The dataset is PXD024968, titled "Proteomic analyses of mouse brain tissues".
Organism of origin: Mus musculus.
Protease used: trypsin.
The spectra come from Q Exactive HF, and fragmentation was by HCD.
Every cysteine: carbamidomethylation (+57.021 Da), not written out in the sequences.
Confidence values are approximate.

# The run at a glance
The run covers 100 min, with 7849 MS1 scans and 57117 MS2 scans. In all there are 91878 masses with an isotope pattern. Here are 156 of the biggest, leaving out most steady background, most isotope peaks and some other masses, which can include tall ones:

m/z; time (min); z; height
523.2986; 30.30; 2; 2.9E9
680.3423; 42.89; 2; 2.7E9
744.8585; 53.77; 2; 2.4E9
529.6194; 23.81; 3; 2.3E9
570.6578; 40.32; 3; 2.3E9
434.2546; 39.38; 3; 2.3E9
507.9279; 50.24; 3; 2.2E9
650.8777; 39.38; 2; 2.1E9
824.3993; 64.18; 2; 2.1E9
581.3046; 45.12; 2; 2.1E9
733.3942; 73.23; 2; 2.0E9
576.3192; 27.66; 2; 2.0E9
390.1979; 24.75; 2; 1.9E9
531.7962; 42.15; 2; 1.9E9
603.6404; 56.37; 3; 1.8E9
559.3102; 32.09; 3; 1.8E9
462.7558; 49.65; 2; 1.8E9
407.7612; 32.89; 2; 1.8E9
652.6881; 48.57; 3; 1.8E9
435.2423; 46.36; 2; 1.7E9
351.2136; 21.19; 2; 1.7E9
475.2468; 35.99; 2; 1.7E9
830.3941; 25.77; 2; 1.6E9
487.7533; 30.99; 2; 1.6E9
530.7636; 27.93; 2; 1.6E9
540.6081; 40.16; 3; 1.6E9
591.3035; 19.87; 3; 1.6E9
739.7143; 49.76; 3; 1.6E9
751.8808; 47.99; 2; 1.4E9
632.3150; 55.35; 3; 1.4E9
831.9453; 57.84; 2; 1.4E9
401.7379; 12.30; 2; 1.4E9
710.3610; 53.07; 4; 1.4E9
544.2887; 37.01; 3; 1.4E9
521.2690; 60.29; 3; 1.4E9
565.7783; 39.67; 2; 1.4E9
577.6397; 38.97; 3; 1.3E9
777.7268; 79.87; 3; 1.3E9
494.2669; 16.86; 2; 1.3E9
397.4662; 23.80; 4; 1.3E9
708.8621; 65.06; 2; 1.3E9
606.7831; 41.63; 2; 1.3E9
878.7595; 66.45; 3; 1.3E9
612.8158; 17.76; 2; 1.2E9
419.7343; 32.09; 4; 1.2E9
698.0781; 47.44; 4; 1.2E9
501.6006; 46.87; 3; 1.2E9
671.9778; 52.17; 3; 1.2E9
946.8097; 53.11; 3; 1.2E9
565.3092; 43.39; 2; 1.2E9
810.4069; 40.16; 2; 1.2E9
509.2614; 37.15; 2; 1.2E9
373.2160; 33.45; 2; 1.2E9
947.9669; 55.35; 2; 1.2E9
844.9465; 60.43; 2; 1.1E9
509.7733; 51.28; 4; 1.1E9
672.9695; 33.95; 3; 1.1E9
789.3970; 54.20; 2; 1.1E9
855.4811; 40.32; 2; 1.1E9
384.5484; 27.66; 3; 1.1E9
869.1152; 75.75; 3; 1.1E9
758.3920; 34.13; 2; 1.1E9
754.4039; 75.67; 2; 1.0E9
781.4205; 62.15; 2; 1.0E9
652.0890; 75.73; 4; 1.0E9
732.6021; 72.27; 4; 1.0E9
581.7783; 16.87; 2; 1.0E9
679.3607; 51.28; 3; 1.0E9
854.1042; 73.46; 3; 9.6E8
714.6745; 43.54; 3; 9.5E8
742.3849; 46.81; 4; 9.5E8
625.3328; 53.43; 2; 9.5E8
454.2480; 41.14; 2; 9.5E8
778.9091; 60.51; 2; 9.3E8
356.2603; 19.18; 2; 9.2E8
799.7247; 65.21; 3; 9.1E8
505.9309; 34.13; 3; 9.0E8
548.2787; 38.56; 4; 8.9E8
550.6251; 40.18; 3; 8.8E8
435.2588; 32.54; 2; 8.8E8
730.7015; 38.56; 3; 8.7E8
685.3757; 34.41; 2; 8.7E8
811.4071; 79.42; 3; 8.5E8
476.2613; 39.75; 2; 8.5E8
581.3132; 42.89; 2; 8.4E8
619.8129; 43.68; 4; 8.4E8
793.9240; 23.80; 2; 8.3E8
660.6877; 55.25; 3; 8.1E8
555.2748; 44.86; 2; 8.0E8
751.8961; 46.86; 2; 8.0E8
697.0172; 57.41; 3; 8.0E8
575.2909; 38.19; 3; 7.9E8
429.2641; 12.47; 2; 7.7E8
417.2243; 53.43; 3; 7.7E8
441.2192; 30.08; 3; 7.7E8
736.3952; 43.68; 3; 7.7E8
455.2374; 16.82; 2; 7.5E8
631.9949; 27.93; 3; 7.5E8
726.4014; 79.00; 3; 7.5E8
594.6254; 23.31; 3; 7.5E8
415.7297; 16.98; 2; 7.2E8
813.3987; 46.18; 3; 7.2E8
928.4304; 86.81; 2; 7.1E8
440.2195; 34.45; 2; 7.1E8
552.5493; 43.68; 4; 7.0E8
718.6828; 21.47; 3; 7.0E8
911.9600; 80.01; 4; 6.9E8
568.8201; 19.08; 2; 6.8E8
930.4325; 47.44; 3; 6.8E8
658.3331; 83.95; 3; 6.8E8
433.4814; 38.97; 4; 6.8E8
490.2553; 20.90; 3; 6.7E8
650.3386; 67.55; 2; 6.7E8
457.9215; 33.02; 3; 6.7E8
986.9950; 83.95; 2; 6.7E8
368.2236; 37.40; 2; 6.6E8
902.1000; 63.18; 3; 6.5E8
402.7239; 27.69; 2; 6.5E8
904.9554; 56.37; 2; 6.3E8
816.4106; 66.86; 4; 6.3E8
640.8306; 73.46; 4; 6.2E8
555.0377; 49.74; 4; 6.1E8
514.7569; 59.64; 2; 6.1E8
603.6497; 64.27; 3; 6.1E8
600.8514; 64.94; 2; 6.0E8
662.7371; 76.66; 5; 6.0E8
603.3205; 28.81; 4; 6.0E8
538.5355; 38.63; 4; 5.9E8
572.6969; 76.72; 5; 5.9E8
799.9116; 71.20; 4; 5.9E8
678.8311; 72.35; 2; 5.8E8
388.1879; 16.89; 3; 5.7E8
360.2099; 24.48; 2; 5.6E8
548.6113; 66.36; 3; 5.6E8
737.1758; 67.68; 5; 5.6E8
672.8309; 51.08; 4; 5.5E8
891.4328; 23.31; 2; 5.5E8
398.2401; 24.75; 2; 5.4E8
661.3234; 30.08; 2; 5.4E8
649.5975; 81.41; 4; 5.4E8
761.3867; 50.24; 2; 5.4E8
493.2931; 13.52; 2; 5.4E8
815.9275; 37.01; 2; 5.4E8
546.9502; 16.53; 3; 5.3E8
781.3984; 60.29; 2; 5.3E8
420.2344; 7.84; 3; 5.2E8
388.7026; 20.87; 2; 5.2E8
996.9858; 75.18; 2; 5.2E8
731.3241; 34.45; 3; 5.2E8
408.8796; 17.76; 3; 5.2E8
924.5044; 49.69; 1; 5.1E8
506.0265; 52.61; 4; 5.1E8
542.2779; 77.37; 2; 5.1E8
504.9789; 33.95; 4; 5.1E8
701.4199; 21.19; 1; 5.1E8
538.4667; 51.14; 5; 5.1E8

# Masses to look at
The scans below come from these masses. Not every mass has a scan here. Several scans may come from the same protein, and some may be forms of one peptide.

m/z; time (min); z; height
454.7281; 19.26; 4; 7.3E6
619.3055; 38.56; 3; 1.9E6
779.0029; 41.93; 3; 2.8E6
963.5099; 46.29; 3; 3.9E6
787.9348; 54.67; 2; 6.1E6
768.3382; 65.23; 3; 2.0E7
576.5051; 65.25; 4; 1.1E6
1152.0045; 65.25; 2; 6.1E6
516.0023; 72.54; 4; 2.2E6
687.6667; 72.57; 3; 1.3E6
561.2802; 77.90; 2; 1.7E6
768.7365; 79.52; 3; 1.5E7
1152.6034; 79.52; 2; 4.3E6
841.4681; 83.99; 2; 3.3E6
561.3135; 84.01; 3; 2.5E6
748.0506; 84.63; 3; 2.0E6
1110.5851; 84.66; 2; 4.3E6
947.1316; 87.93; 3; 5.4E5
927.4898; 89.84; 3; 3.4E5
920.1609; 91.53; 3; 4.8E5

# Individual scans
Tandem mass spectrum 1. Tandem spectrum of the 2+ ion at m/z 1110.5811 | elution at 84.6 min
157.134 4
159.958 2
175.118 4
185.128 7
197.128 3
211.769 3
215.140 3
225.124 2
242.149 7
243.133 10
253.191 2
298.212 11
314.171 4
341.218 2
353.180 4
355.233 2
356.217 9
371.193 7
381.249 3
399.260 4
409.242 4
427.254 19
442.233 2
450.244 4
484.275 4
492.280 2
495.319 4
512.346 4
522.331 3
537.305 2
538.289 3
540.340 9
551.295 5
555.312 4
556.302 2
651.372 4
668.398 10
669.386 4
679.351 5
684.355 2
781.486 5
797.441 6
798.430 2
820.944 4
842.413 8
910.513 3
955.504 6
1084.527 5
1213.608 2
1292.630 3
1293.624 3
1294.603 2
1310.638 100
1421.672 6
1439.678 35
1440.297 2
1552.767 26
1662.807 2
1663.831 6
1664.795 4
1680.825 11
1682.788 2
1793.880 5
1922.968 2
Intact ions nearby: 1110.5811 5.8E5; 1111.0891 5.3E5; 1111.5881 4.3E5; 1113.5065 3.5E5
Best candidate: ALLELQLEPEELYQTFQR
Match confidence: 50%
Other contenders: ALLELQLEPEEIYQTFQR (prob. 50%)
The I/L forms fit the peaks equally well.
From: Elongation factor 2 (Eef2, P58252)
Fragment matches (first sequence): y10 = 1310.638 | y11 = 1439.678 | y12 = 1552.767 | b4 = 427.254 | y13 = 1680.825 | b3 = 298.212 | b6 = 668.398 | internal LE = 243.133 | internal LLE = 356.217 | b5 = 540.340 | y6 = 842.413 | internal ELQ = 371.193 | internal LQ = 242.149 | b2 = 185.128 | y11-H2O = 1421.672 | y7 = 955.504 | b7 = 781.486 | y4 = 551.295 | y14 = 1793.880 | y8 = 1084.527 | y5 = 679.351 | b4-H2O = 409.242 | internal ELQ-H2O = 353.180 | a4 = 399.260 | b6-NH3 = 651.372 | y3 = 450.244 | y1 = 175.118 | internal LELQ = 484.275 | a2 = 157.134 | a5 = 512.346 | y10-NH3 = 1293.624 | internal LE-CO = 215.140 | b5-H2O = 522.331 | b8 = 910.513 | y10-H2O = 1292.630 | internal LQL = 355.233 | internal LE-H2O = 225.124 | y13-H2O = 1662.807 | y9 = 1213.608 | y15 = 1922.968

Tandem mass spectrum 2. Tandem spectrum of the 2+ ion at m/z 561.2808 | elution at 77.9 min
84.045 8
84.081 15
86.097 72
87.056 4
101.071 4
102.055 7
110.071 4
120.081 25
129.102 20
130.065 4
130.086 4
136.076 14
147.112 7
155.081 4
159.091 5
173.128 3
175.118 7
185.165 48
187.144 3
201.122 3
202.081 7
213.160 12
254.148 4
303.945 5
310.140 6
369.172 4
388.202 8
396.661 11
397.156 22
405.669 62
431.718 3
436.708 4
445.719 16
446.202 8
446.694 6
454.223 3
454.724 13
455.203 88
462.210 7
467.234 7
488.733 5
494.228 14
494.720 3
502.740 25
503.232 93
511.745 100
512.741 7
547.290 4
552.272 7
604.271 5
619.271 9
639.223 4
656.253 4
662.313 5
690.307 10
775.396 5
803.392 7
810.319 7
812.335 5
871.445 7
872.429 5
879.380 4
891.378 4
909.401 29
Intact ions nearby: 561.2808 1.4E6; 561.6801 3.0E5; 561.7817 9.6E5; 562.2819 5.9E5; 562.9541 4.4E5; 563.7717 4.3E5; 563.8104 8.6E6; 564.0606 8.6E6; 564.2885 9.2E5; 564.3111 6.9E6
Best candidate: VLPGVDALSNV with a calcium ion in place of two protons (+37.947 Da); the site is not settled
Match confidence: 75%
From: Phosphoglycerate kinase 1 (Pgk1, P09411), if the peptide is right
Fragment matches: immonium L/I = 86.097 | a2 = 185.165 | y9 = 909.401 | b2 = 213.160 | b7 = 690.307 | b6 = 619.271 | parent-H2O^2 = 552.272 | b8 = 803.392 | b9-H2O = 872.429 | a7 = 662.313 | y8 = 812.335 | a8 = 775.396 | internal PGV = 254.148 | y9-H2O = 891.378 | y6 = 656.253 | y6-NH3 = 639.223 | immonium N = 87.056

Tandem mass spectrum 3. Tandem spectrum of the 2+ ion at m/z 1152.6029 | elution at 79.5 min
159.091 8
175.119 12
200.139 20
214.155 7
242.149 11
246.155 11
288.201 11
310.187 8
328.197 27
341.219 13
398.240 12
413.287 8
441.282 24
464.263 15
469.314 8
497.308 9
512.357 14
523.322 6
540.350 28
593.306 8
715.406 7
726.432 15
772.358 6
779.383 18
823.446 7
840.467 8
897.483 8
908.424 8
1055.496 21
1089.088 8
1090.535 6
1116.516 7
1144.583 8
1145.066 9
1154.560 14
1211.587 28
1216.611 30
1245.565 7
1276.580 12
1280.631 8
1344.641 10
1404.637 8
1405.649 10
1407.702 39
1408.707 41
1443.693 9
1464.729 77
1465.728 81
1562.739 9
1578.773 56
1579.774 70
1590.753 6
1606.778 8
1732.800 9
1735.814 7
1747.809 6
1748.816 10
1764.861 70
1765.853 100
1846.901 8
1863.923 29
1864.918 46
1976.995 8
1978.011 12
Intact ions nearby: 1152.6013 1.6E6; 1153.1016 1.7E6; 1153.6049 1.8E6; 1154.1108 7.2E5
Best candidate: AKQIVWNGPVGVFEWEAFAR
Match confidence: 99%
From: Phosphoglycerate kinase 1 (Pgk1, P09411)
Fragment matches: y15 isotope = 1765.853 | y13 isotope = 1465.728 | y13 = 1464.729 | y14 isotope = 1579.774 | y15 = 1764.861 | y14 = 1578.773 | y16 isotope = 1864.918 | y12 isotope = 1408.707 | y12 = 1407.702 | y16 = 1863.923 | y10 = 1211.587 | b5 = 540.350 | b3 = 328.197 | b4 = 441.282 | y8 = 1055.496 | b2 = 200.139 | y6 = 779.383 | y4 = 464.263 | b6 = 726.432 | y9 = 1154.560 | a5 = 512.357 | internal QIV = 341.219 | y17 isotope = 1978.011 | y1 = 175.119 | internal QI = 242.149 | y2 = 246.155 | y15-NH3 isotope = 1748.816 | y16-NH3 = 1846.901 | b8 = 897.483 | b3-H2O = 310.187 | y7 = 908.424 | a4 = 413.287 | y17 = 1976.995 | immonium W = 159.091 | y5 = 593.306 | internal KQIV = 469.314 | b7 = 840.467 | internal QI-CO = 214.155 | b7-NH3 = 823.446 | y15-NH3 = 1747.809 | b5-NH3 = 523.322

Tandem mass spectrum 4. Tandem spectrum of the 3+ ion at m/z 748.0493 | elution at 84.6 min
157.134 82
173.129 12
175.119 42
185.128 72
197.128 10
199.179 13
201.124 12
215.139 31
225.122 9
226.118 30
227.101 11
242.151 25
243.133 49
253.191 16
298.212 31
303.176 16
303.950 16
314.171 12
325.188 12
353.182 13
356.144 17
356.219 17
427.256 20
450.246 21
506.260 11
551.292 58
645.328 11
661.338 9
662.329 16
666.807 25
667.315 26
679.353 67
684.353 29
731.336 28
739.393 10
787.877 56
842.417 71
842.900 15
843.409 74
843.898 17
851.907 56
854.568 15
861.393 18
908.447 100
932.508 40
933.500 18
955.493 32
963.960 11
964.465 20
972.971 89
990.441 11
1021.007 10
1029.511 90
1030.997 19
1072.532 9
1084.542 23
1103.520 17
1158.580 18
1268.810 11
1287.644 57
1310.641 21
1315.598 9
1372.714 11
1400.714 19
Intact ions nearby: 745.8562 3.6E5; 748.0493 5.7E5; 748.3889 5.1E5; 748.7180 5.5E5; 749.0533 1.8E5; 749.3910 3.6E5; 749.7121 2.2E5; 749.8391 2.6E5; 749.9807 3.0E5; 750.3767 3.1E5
Best candidate: ALLELQLEPEELYQTFQR, carrying a sodium ion in place of a proton (+21.982 Da) at an undetermined site
Match confidence: 45%
Other contenders: ALLELQLEPEEIYQTFQR with a sodium ion in place of a proton (+21.982 Da) (unlocalised) (prob. 45%)
The I/L forms fit the peaks equally well.
From: Elongation factor 2 (Eef2, P58252)
Fragment matches (first sequence): y14^2 = 908.447 | y16^2 = 1029.511 | y15^2 = 972.971 | a2 = 157.134 | b2 = 185.128 | y6 = 842.417 | y5 = 679.353 | y4 = 551.292 | b11 = 1287.644 | y13^2 = 851.907 | y12^2 = 787.877 | internal LE = 243.133 | y1 = 175.119 | b8 = 932.508 | y7 = 955.493 | internal LE-CO = 215.139 | b3 = 298.212 | y11^2 = 731.336 | internal LQ = 242.151 | y8 = 1084.542 | y10 = 1310.641 | y3 = 450.246 | b4 = 427.256 | y15-NH3^2 = 964.465 | internal PEE = 356.144 | internal LLE = 356.219 | y5-NH3 = 662.329 | y2 = 303.176 | y13-H2O^2 = 842.900 | internal PE = 227.101 | y15-H2O^2 = 963.960 | internal LQLE(+21.98) = 506.260 | y16-NH3^2 = 1021.007 | y5-H2O = 661.338 | internal LE-H2O = 225.122

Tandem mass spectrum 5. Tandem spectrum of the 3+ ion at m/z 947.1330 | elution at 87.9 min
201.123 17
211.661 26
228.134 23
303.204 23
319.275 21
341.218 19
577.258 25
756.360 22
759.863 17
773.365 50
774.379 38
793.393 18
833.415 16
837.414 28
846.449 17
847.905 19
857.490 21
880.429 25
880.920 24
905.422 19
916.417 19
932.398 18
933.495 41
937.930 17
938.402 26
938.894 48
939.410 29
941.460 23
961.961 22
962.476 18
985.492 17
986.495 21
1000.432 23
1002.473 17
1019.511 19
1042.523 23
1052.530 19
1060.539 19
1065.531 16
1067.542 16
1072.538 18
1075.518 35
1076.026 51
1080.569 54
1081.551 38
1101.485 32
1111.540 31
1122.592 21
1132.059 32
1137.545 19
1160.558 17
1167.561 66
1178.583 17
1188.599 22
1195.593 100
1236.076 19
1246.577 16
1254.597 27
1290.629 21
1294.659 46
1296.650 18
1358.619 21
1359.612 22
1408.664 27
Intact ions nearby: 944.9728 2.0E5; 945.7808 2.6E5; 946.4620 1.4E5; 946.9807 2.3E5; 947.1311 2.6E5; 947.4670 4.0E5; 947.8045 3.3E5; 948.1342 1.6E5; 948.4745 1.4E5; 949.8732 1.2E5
Best candidate: DGSGFLINLIDSPGHVDFSSEVTAALR with a sodium ion in place of a proton (+21.982 Da) (unlocalised)
Match confidence: 40%
From: Elongation factor 2 (Eef2, P58252), if the peptide is right
Fragment matches: y11 = 1195.593 | b11 = 1167.561 | y10 = 1080.569 | y20^2 isotope = 1076.026 | b15^2 = 773.365 | y12 = 1294.659 | y9 = 933.495 | y20^2 = 1075.518 | y21^2 = 1132.059 | b12 = 1254.597 | b14 = 1408.664 | b17^2 = 880.429 | b6 = 577.258 | parent-NH3^3 = 941.460 | y22^2 = 1188.599 | y18^2 = 961.961 | internal LIN = 341.218 | y17^2 = 905.422 | y15^2 = 793.393 | y11-NH3 = 1178.583

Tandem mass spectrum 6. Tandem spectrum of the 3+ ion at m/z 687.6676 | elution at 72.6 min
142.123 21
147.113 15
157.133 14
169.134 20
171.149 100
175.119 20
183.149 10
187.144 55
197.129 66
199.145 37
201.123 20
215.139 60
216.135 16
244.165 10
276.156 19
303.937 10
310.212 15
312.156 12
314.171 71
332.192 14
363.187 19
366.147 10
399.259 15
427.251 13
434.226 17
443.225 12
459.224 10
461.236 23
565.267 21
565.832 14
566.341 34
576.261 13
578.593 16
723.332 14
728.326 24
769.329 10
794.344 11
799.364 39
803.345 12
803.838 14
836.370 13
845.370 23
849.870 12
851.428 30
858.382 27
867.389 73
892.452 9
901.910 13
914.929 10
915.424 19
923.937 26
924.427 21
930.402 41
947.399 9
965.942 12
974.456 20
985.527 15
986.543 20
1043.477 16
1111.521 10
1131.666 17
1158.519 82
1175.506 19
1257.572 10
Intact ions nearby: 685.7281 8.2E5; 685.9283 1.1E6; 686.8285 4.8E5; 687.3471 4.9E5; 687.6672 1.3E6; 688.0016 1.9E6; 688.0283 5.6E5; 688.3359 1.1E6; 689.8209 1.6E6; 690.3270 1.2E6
Best candidate: ITLPVDFVTADKFDENAK and a calcium ion in place of two protons (+37.947 Da), position not fixed by the fragments
Match confidence: 90%
From: Phosphoglycerate kinase 1 (Pgk1, P09411)
Fragment matches: y15^2 = 867.389 | b2-H2O = 197.129 | b2 = 215.139 | a2 = 187.144 | y7 = 851.428 | y15-H2O^2 = 858.382 | y16^2 = 923.937 | y4 = 461.236 | y2-NH3 = 201.123 | y17^2 = 974.456 | y16-NH3^2 = 915.424 | y15^3 = 578.593 | y1 = 147.113 | b3-H2O = 310.212 | y3 = 332.192 | y6 = 723.332 | y5 = 576.261 | y17-NH3^2 = 965.942 | internal PVD = 312.156 | y4-H2O = 443.225 | y16-H2O^2 = 914.929 | internal PVDF = 459.224 | y13^2 = 769.329

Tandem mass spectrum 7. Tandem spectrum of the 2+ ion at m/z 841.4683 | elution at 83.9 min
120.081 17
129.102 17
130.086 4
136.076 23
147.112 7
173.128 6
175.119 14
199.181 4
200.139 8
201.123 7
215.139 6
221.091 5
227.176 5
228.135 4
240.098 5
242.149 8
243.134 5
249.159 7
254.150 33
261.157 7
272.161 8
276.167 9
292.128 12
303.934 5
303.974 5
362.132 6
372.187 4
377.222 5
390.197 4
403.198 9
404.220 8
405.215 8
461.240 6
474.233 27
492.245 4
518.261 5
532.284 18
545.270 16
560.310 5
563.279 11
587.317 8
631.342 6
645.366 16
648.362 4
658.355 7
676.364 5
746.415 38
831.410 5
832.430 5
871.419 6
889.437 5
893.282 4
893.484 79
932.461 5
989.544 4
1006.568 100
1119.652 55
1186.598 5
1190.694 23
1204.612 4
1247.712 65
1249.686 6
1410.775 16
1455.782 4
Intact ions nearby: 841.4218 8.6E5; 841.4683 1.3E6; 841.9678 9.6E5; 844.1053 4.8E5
Best candidate: ASLYGAILFTLQQTR
Match confidence: 99%
From: Trimeric intracellular cation channel type A (Tmem38a, Q3TMP8)
Fragment matches: y8 = 1006.568 | y7 = 893.484 | y11 = 1247.712 | y9 = 1119.652 | y6 = 746.415 | b3-H2O = 254.150 | b5-H2O = 474.233 | immonium Y = 136.076 | y10 = 1190.694 | y4 = 532.284 | immonium F = 120.081 | y5 = 645.366 | y12 = 1410.775 | b6-H2O = 545.270 | y1 = 175.119 | internal YGA = 292.128 | b6 = 563.279 | y2 = 276.167 | b3 = 272.161 | internal LQ = 242.149 | internal LYGA = 405.215 | b7-H2O = 658.355 | internal SL = 201.123 | internal TL = 215.139 | internal SL-CO = 173.128 | internal YG = 221.091 | b7 = 676.364 | internal IL = 227.176 | internal IL-CO = 199.181 | y8-NH3 = 989.544 | b5 = 492.245

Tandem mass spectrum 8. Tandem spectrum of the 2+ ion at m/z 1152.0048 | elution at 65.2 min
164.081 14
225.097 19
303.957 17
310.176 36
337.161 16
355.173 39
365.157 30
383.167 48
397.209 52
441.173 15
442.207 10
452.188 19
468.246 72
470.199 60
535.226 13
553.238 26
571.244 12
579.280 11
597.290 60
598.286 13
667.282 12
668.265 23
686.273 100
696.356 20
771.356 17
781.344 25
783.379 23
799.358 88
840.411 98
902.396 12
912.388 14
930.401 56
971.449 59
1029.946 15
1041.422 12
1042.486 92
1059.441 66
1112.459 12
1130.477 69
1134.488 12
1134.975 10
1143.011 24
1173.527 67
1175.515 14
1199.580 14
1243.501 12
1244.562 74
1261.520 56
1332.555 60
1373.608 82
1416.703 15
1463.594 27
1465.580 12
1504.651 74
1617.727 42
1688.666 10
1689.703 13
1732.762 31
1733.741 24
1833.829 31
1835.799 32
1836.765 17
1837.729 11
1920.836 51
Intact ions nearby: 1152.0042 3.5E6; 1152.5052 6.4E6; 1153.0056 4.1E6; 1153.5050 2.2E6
Best candidate: ASSHSTDLMEAMAMGSVEASYK
Match confidence: 99%
From: Isoform M1 of Pyruvate kinase PKM (Pkm, P52480-2)
Fragment matches: b7 = 686.273 | y8 = 840.411 | y10 = 1042.486 | b8 = 799.358 | y13 = 1373.608 | y12 = 1244.562 | y14 = 1504.651 | y4 = 468.246 | b11 = 1130.477 | y11 = 1173.527 | b10 = 1059.441 | b5 = 470.199 | y5 = 597.290 | b13 = 1332.555 | y9 = 971.449 | b9 = 930.401 | b12 = 1261.520 | y3 = 397.209 | y18 = 1920.836 | b4 = 383.167 | y15 = 1617.727 | a4 = 355.173 | y2 = 310.176 | y16 = 1732.762 | b4-H2O = 365.157 | b14 = 1463.594 | b6-H2O = 553.238 | b8-H2O = 781.344 | b7-H2O = 668.265 | y6 = 696.356 | internal SH = 225.097 | b5-H2O = 452.188 | internal HSTD = 441.173 | b9-H2O = 912.388 | b10-H2O = 1041.422 | b11-H2O = 1112.459 | b6 = 571.244 | b12-H2O = 1243.501 | y5-H2O = 579.280 | a5 = 442.207

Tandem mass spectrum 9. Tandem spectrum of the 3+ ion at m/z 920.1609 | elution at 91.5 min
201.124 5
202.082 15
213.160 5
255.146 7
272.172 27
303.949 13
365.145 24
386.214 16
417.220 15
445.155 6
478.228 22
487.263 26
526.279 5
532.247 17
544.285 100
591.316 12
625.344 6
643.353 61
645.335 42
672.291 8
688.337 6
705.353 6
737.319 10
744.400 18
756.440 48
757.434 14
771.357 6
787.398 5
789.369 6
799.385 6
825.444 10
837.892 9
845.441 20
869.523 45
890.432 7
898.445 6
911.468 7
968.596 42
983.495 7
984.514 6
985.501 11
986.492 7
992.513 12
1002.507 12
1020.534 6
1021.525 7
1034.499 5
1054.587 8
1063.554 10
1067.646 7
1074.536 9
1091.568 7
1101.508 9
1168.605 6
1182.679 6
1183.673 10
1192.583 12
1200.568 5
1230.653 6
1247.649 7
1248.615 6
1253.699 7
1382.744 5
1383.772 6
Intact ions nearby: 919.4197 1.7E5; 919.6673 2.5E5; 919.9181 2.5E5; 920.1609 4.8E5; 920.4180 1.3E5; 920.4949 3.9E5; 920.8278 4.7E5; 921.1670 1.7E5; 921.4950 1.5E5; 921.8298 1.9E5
Best candidate: SNYLLNTTIAGVEEADVVLLVGTNPR
Match confidence: 99%
From: NADH-ubiquinone oxidoreductase 75 kDa subunit, mitochondrial (Ndufs1, Q91VD9)
Fragment matches: y5 = 544.285 | y6 = 643.353 | y7 = 756.440 | y8 = 869.523 | y9 = 968.596 | y2 = 272.172 | y4 = 487.263 | b3 = 365.145 | b4 = 478.228 | y3 = 386.214 | b2 = 202.082 | b5 = 591.316 | b9-H2O = 1002.507 | y16-H2O^2 = 825.444 | b10-NH3 = 1074.536 | y12 = 1253.699 | y10 = 1067.646 | b12 = 1247.649 | b10 = 1091.568 | y2-NH3 = 255.146 | b8-NH3 = 890.432 | b7-NH3 = 789.369 | b12-NH3 = 1230.653 | y11 = 1182.679 | b6 = 705.353 | internal EEAD = 445.155 | y6-H2O = 625.344 | b6-NH3 = 688.337 | b9 = 1020.534 | internal VL = 213.160 | y13 = 1382.744 | y5-H2O = 526.279

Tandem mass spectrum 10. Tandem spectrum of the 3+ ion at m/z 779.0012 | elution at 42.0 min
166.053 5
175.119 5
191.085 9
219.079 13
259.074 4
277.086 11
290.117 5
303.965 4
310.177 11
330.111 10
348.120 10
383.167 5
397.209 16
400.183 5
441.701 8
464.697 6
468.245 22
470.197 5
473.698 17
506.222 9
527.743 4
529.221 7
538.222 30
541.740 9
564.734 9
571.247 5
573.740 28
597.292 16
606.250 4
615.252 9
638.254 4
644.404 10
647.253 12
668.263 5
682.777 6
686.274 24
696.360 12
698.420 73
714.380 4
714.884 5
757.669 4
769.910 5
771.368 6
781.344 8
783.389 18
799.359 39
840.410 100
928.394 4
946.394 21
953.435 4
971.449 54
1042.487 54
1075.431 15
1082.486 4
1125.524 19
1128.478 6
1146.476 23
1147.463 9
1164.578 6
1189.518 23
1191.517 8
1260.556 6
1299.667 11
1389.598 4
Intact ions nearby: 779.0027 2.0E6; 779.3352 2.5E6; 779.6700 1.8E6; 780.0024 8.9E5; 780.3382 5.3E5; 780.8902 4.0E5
Relative to scan 8, this peptide measures about 31.99 Da heavier. The peaks in common include scan 8's y2, y3, y4, y5, y6, y8, y9 and y10.
Best candidate: ASSHSTDLM(+15.99)EAM(+15.99)AMGSVEASYK
Match confidence: 99%
From: Isoform M1 of Pyruvate kinase PKM (Pkm, P52480-2)
Fragment matches: y8 = 840.410 | y10 = 1042.487 | y9 = 971.449 | b8 = 799.359 | b10^2 = 538.222 | b11^2 = 573.740 | b7 = 686.274 | y11 = 1189.518 | b11 = 1146.476 | y4 = 468.245 | b9 = 946.394 | y11-CH4SO = 1125.524 | y7 = 783.389 | b9^2 = 473.698 | y3 = 397.209 | y5 = 597.292 | b10 = 1075.431 | internal AM(+15.99) = 219.079 | y6 = 696.360 | b12^2 = 647.253 | y2 = 310.177 | internal M(+15.99)E = 277.086 | internal M(+15.99)EA = 348.120 | internal M(+15.99)EA-H2O = 330.111 | b11-H2O^2 = 564.734 | internal AM(+15.99)-CO = 191.085 | b8-H2O = 781.344 | b10-H2O^2 = 529.221 | a8 = 771.368 | b9-H2O^2 = 464.697 | b13^2 = 682.777 | y12 = 1260.556 | internal AM(+15.99)A = 290.117 | b5 = 470.197 | b4 = 383.167 | b8^2 = 400.183 | b6 = 571.247 | b7-H2O = 668.263 | parent-CH4SO^3 = 757.669 | y13 = 1389.598 | b12-H2O^2 = 638.254 | internal M(+15.99)E-H2O = 259.074 | y9-H2O = 953.435

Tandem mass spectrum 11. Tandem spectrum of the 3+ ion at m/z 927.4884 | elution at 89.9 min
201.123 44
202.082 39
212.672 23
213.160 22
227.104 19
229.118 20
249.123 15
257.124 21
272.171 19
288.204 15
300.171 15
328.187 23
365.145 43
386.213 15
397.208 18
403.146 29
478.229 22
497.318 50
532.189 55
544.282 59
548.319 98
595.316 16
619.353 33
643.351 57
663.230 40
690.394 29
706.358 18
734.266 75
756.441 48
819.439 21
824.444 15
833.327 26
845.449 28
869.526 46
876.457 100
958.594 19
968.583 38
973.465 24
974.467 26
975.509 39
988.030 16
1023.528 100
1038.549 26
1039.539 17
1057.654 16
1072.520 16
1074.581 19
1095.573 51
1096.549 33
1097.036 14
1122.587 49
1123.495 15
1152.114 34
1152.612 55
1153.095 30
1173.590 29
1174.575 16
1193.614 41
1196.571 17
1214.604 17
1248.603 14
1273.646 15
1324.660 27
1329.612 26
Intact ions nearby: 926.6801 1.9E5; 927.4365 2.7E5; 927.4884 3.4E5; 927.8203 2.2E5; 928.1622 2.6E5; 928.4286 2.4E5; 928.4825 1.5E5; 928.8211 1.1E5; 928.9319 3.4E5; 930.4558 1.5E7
Against scan 9, this peptide measures about 21.98 Da heavier. The peaks in common include that scan's b4, y2, y3, y5, y6, y7, y8 and y9.
Best candidate: SNYLLNTTIAGVEEADVVLLVGTNPR with a sodium ion in place of a proton (+21.982 Da) (unlocalised)
Match confidence: 90%
From: NADH-ubiquinone oxidoreductase 75 kDa subunit, mitochondrial (Ndufs1, Q91VD9)
Fragment matches: y5 = 544.282 | y6 = 643.351 | y22^2 isotope = 1152.612 | y21^2 = 1095.573 | y7 = 756.441 | y8 = 869.526 | b3 = 365.145 | b2 = 202.082 | y9 = 968.583 | y22^2 = 1152.114 | y16^2 = 845.449 | y20^2 = 1038.549 | b4 = 478.229 | y2 = 272.171 | y19^2 = 988.030 | y3 = 386.213

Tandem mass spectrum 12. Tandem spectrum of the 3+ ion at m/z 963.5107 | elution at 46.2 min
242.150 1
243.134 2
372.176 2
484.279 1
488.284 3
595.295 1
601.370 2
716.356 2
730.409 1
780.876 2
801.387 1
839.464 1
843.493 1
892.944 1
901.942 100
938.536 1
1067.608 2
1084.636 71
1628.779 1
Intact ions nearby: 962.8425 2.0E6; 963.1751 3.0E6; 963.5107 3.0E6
Best candidate: SELRMLLSVM(+15.99)EGELEARDLVIEALR
Match confidence: 35%
Fragment matches: y9 = 1084.636 | y4 = 488.284 | y5 = 601.370 | y9-NH3 = 1067.608 | internal ELE = 372.176

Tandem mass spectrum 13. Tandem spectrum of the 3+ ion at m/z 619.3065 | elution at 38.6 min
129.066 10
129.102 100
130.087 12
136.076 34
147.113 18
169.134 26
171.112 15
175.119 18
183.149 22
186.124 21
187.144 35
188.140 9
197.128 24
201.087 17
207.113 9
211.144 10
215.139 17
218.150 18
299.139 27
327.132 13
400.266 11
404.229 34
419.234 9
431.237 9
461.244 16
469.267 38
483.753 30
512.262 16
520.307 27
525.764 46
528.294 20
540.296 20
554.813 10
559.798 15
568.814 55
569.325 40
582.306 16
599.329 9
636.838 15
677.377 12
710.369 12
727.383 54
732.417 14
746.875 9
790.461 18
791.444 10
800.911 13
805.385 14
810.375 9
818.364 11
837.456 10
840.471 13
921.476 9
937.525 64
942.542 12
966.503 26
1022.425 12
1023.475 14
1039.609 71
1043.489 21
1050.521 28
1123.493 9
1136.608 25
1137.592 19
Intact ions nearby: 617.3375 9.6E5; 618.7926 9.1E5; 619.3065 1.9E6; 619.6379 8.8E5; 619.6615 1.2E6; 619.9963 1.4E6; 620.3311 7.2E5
Best candidate: YYEQPDNGVLNYPKR
Match confidence: 90%
From: Sodium/potassium-transporting ATPase subunit beta-2 (Atp1b2, P14231)
Fragment matches: immonium Y = 136.076 | a2 = 299.139 | y1 = 175.119 | y6 = 790.461 | y11^2 = 636.838 | b2 = 327.132 | y5 = 677.377 | y3 = 400.266
Probably co-isolated: SDVPIQAPHFK/2 at m/z 619.83, with y1 = 147.113 | y3 = 431.237 | y4 = 528.294 | y5 = 599.329 | y7 = 840.471 | y8 = 937.525

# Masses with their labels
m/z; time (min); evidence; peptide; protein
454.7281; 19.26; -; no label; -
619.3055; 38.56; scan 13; YYEQPDNGVLNYPKR; Atp1b2
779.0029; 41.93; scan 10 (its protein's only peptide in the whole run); ASSHSTDLM(+15.99)EAM(+15.99)AMGSVEASYK; Pkm (rests on one peptide)
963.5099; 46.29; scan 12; SELRMLLSVM(+15.99)EGELEARDLVIEALR (only a guess); -
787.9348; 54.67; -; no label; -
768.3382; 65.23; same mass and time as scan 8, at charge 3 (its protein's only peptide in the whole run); ASSHSTDLMEAMAMGSVEASYK; Pkm (rests on one peptide)
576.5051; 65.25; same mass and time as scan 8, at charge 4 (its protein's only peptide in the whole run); ASSHSTDLMEAMAMGSVEASYK; Pkm (rests on one peptide)
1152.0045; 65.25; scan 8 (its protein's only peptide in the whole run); ASSHSTDLMEAMAMGSVEASYK; Pkm (rests on one peptide)
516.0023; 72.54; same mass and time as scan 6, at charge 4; ITLPVDFVTADKFDENAK, carrying a calcium ion in place of two protons (+37.947 Da) at an undetermined site; Pgk1
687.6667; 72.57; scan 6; ITLPVDFVTADKFDENAK with a calcium ion in place of two protons (+37.947 Da) (unlocalised); Pgk1
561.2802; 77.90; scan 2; VLPGVDALSNV with a calcium ion in place of two protons (+37.947 Da) (unlocalised) (uncertain); Pgk1, if the peptide is right
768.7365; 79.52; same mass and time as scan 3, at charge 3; AKQIVWNGPVGVFEWEAFAR; Pgk1
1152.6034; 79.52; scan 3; AKQIVWNGPVGVFEWEAFAR; Pgk1
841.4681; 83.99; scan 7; ASLYGAILFTLQQTR; Tmem38a
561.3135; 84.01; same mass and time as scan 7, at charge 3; ASLYGAILFTLQQTR; Tmem38a
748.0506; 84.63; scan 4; ALLELQLEPEELYQTFQR + a sodium ion in place of a proton (+21.982 Da) (site open) (I or L uncertain); Eef2
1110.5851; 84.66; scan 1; ALLELQLEPEELYQTFQR (I or L uncertain); Eef2
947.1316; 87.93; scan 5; DGSGFLINLIDSPGHVDFSSEVTAALR, carrying a sodium ion in place of a proton (+21.982 Da) at an undetermined site (only a guess); Eef2, if the peptide is right
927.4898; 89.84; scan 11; SNYLLNTTIAGVEEADVVLLVGTNPR plus a sodium ion in place of a proton (+21.982 Da), site not determined; Ndufs1
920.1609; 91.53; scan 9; SNYLLNTTIAGVEEADVVLLVGTNPR; Ndufs1

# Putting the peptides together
- Scans 3 and 6: 2 peptides of Phosphoglycerate kinase 1 (Pgk1, P09411). These scans cover residues 280-297 and 331-350 of its 417 residues. Scan 2 may belong here too.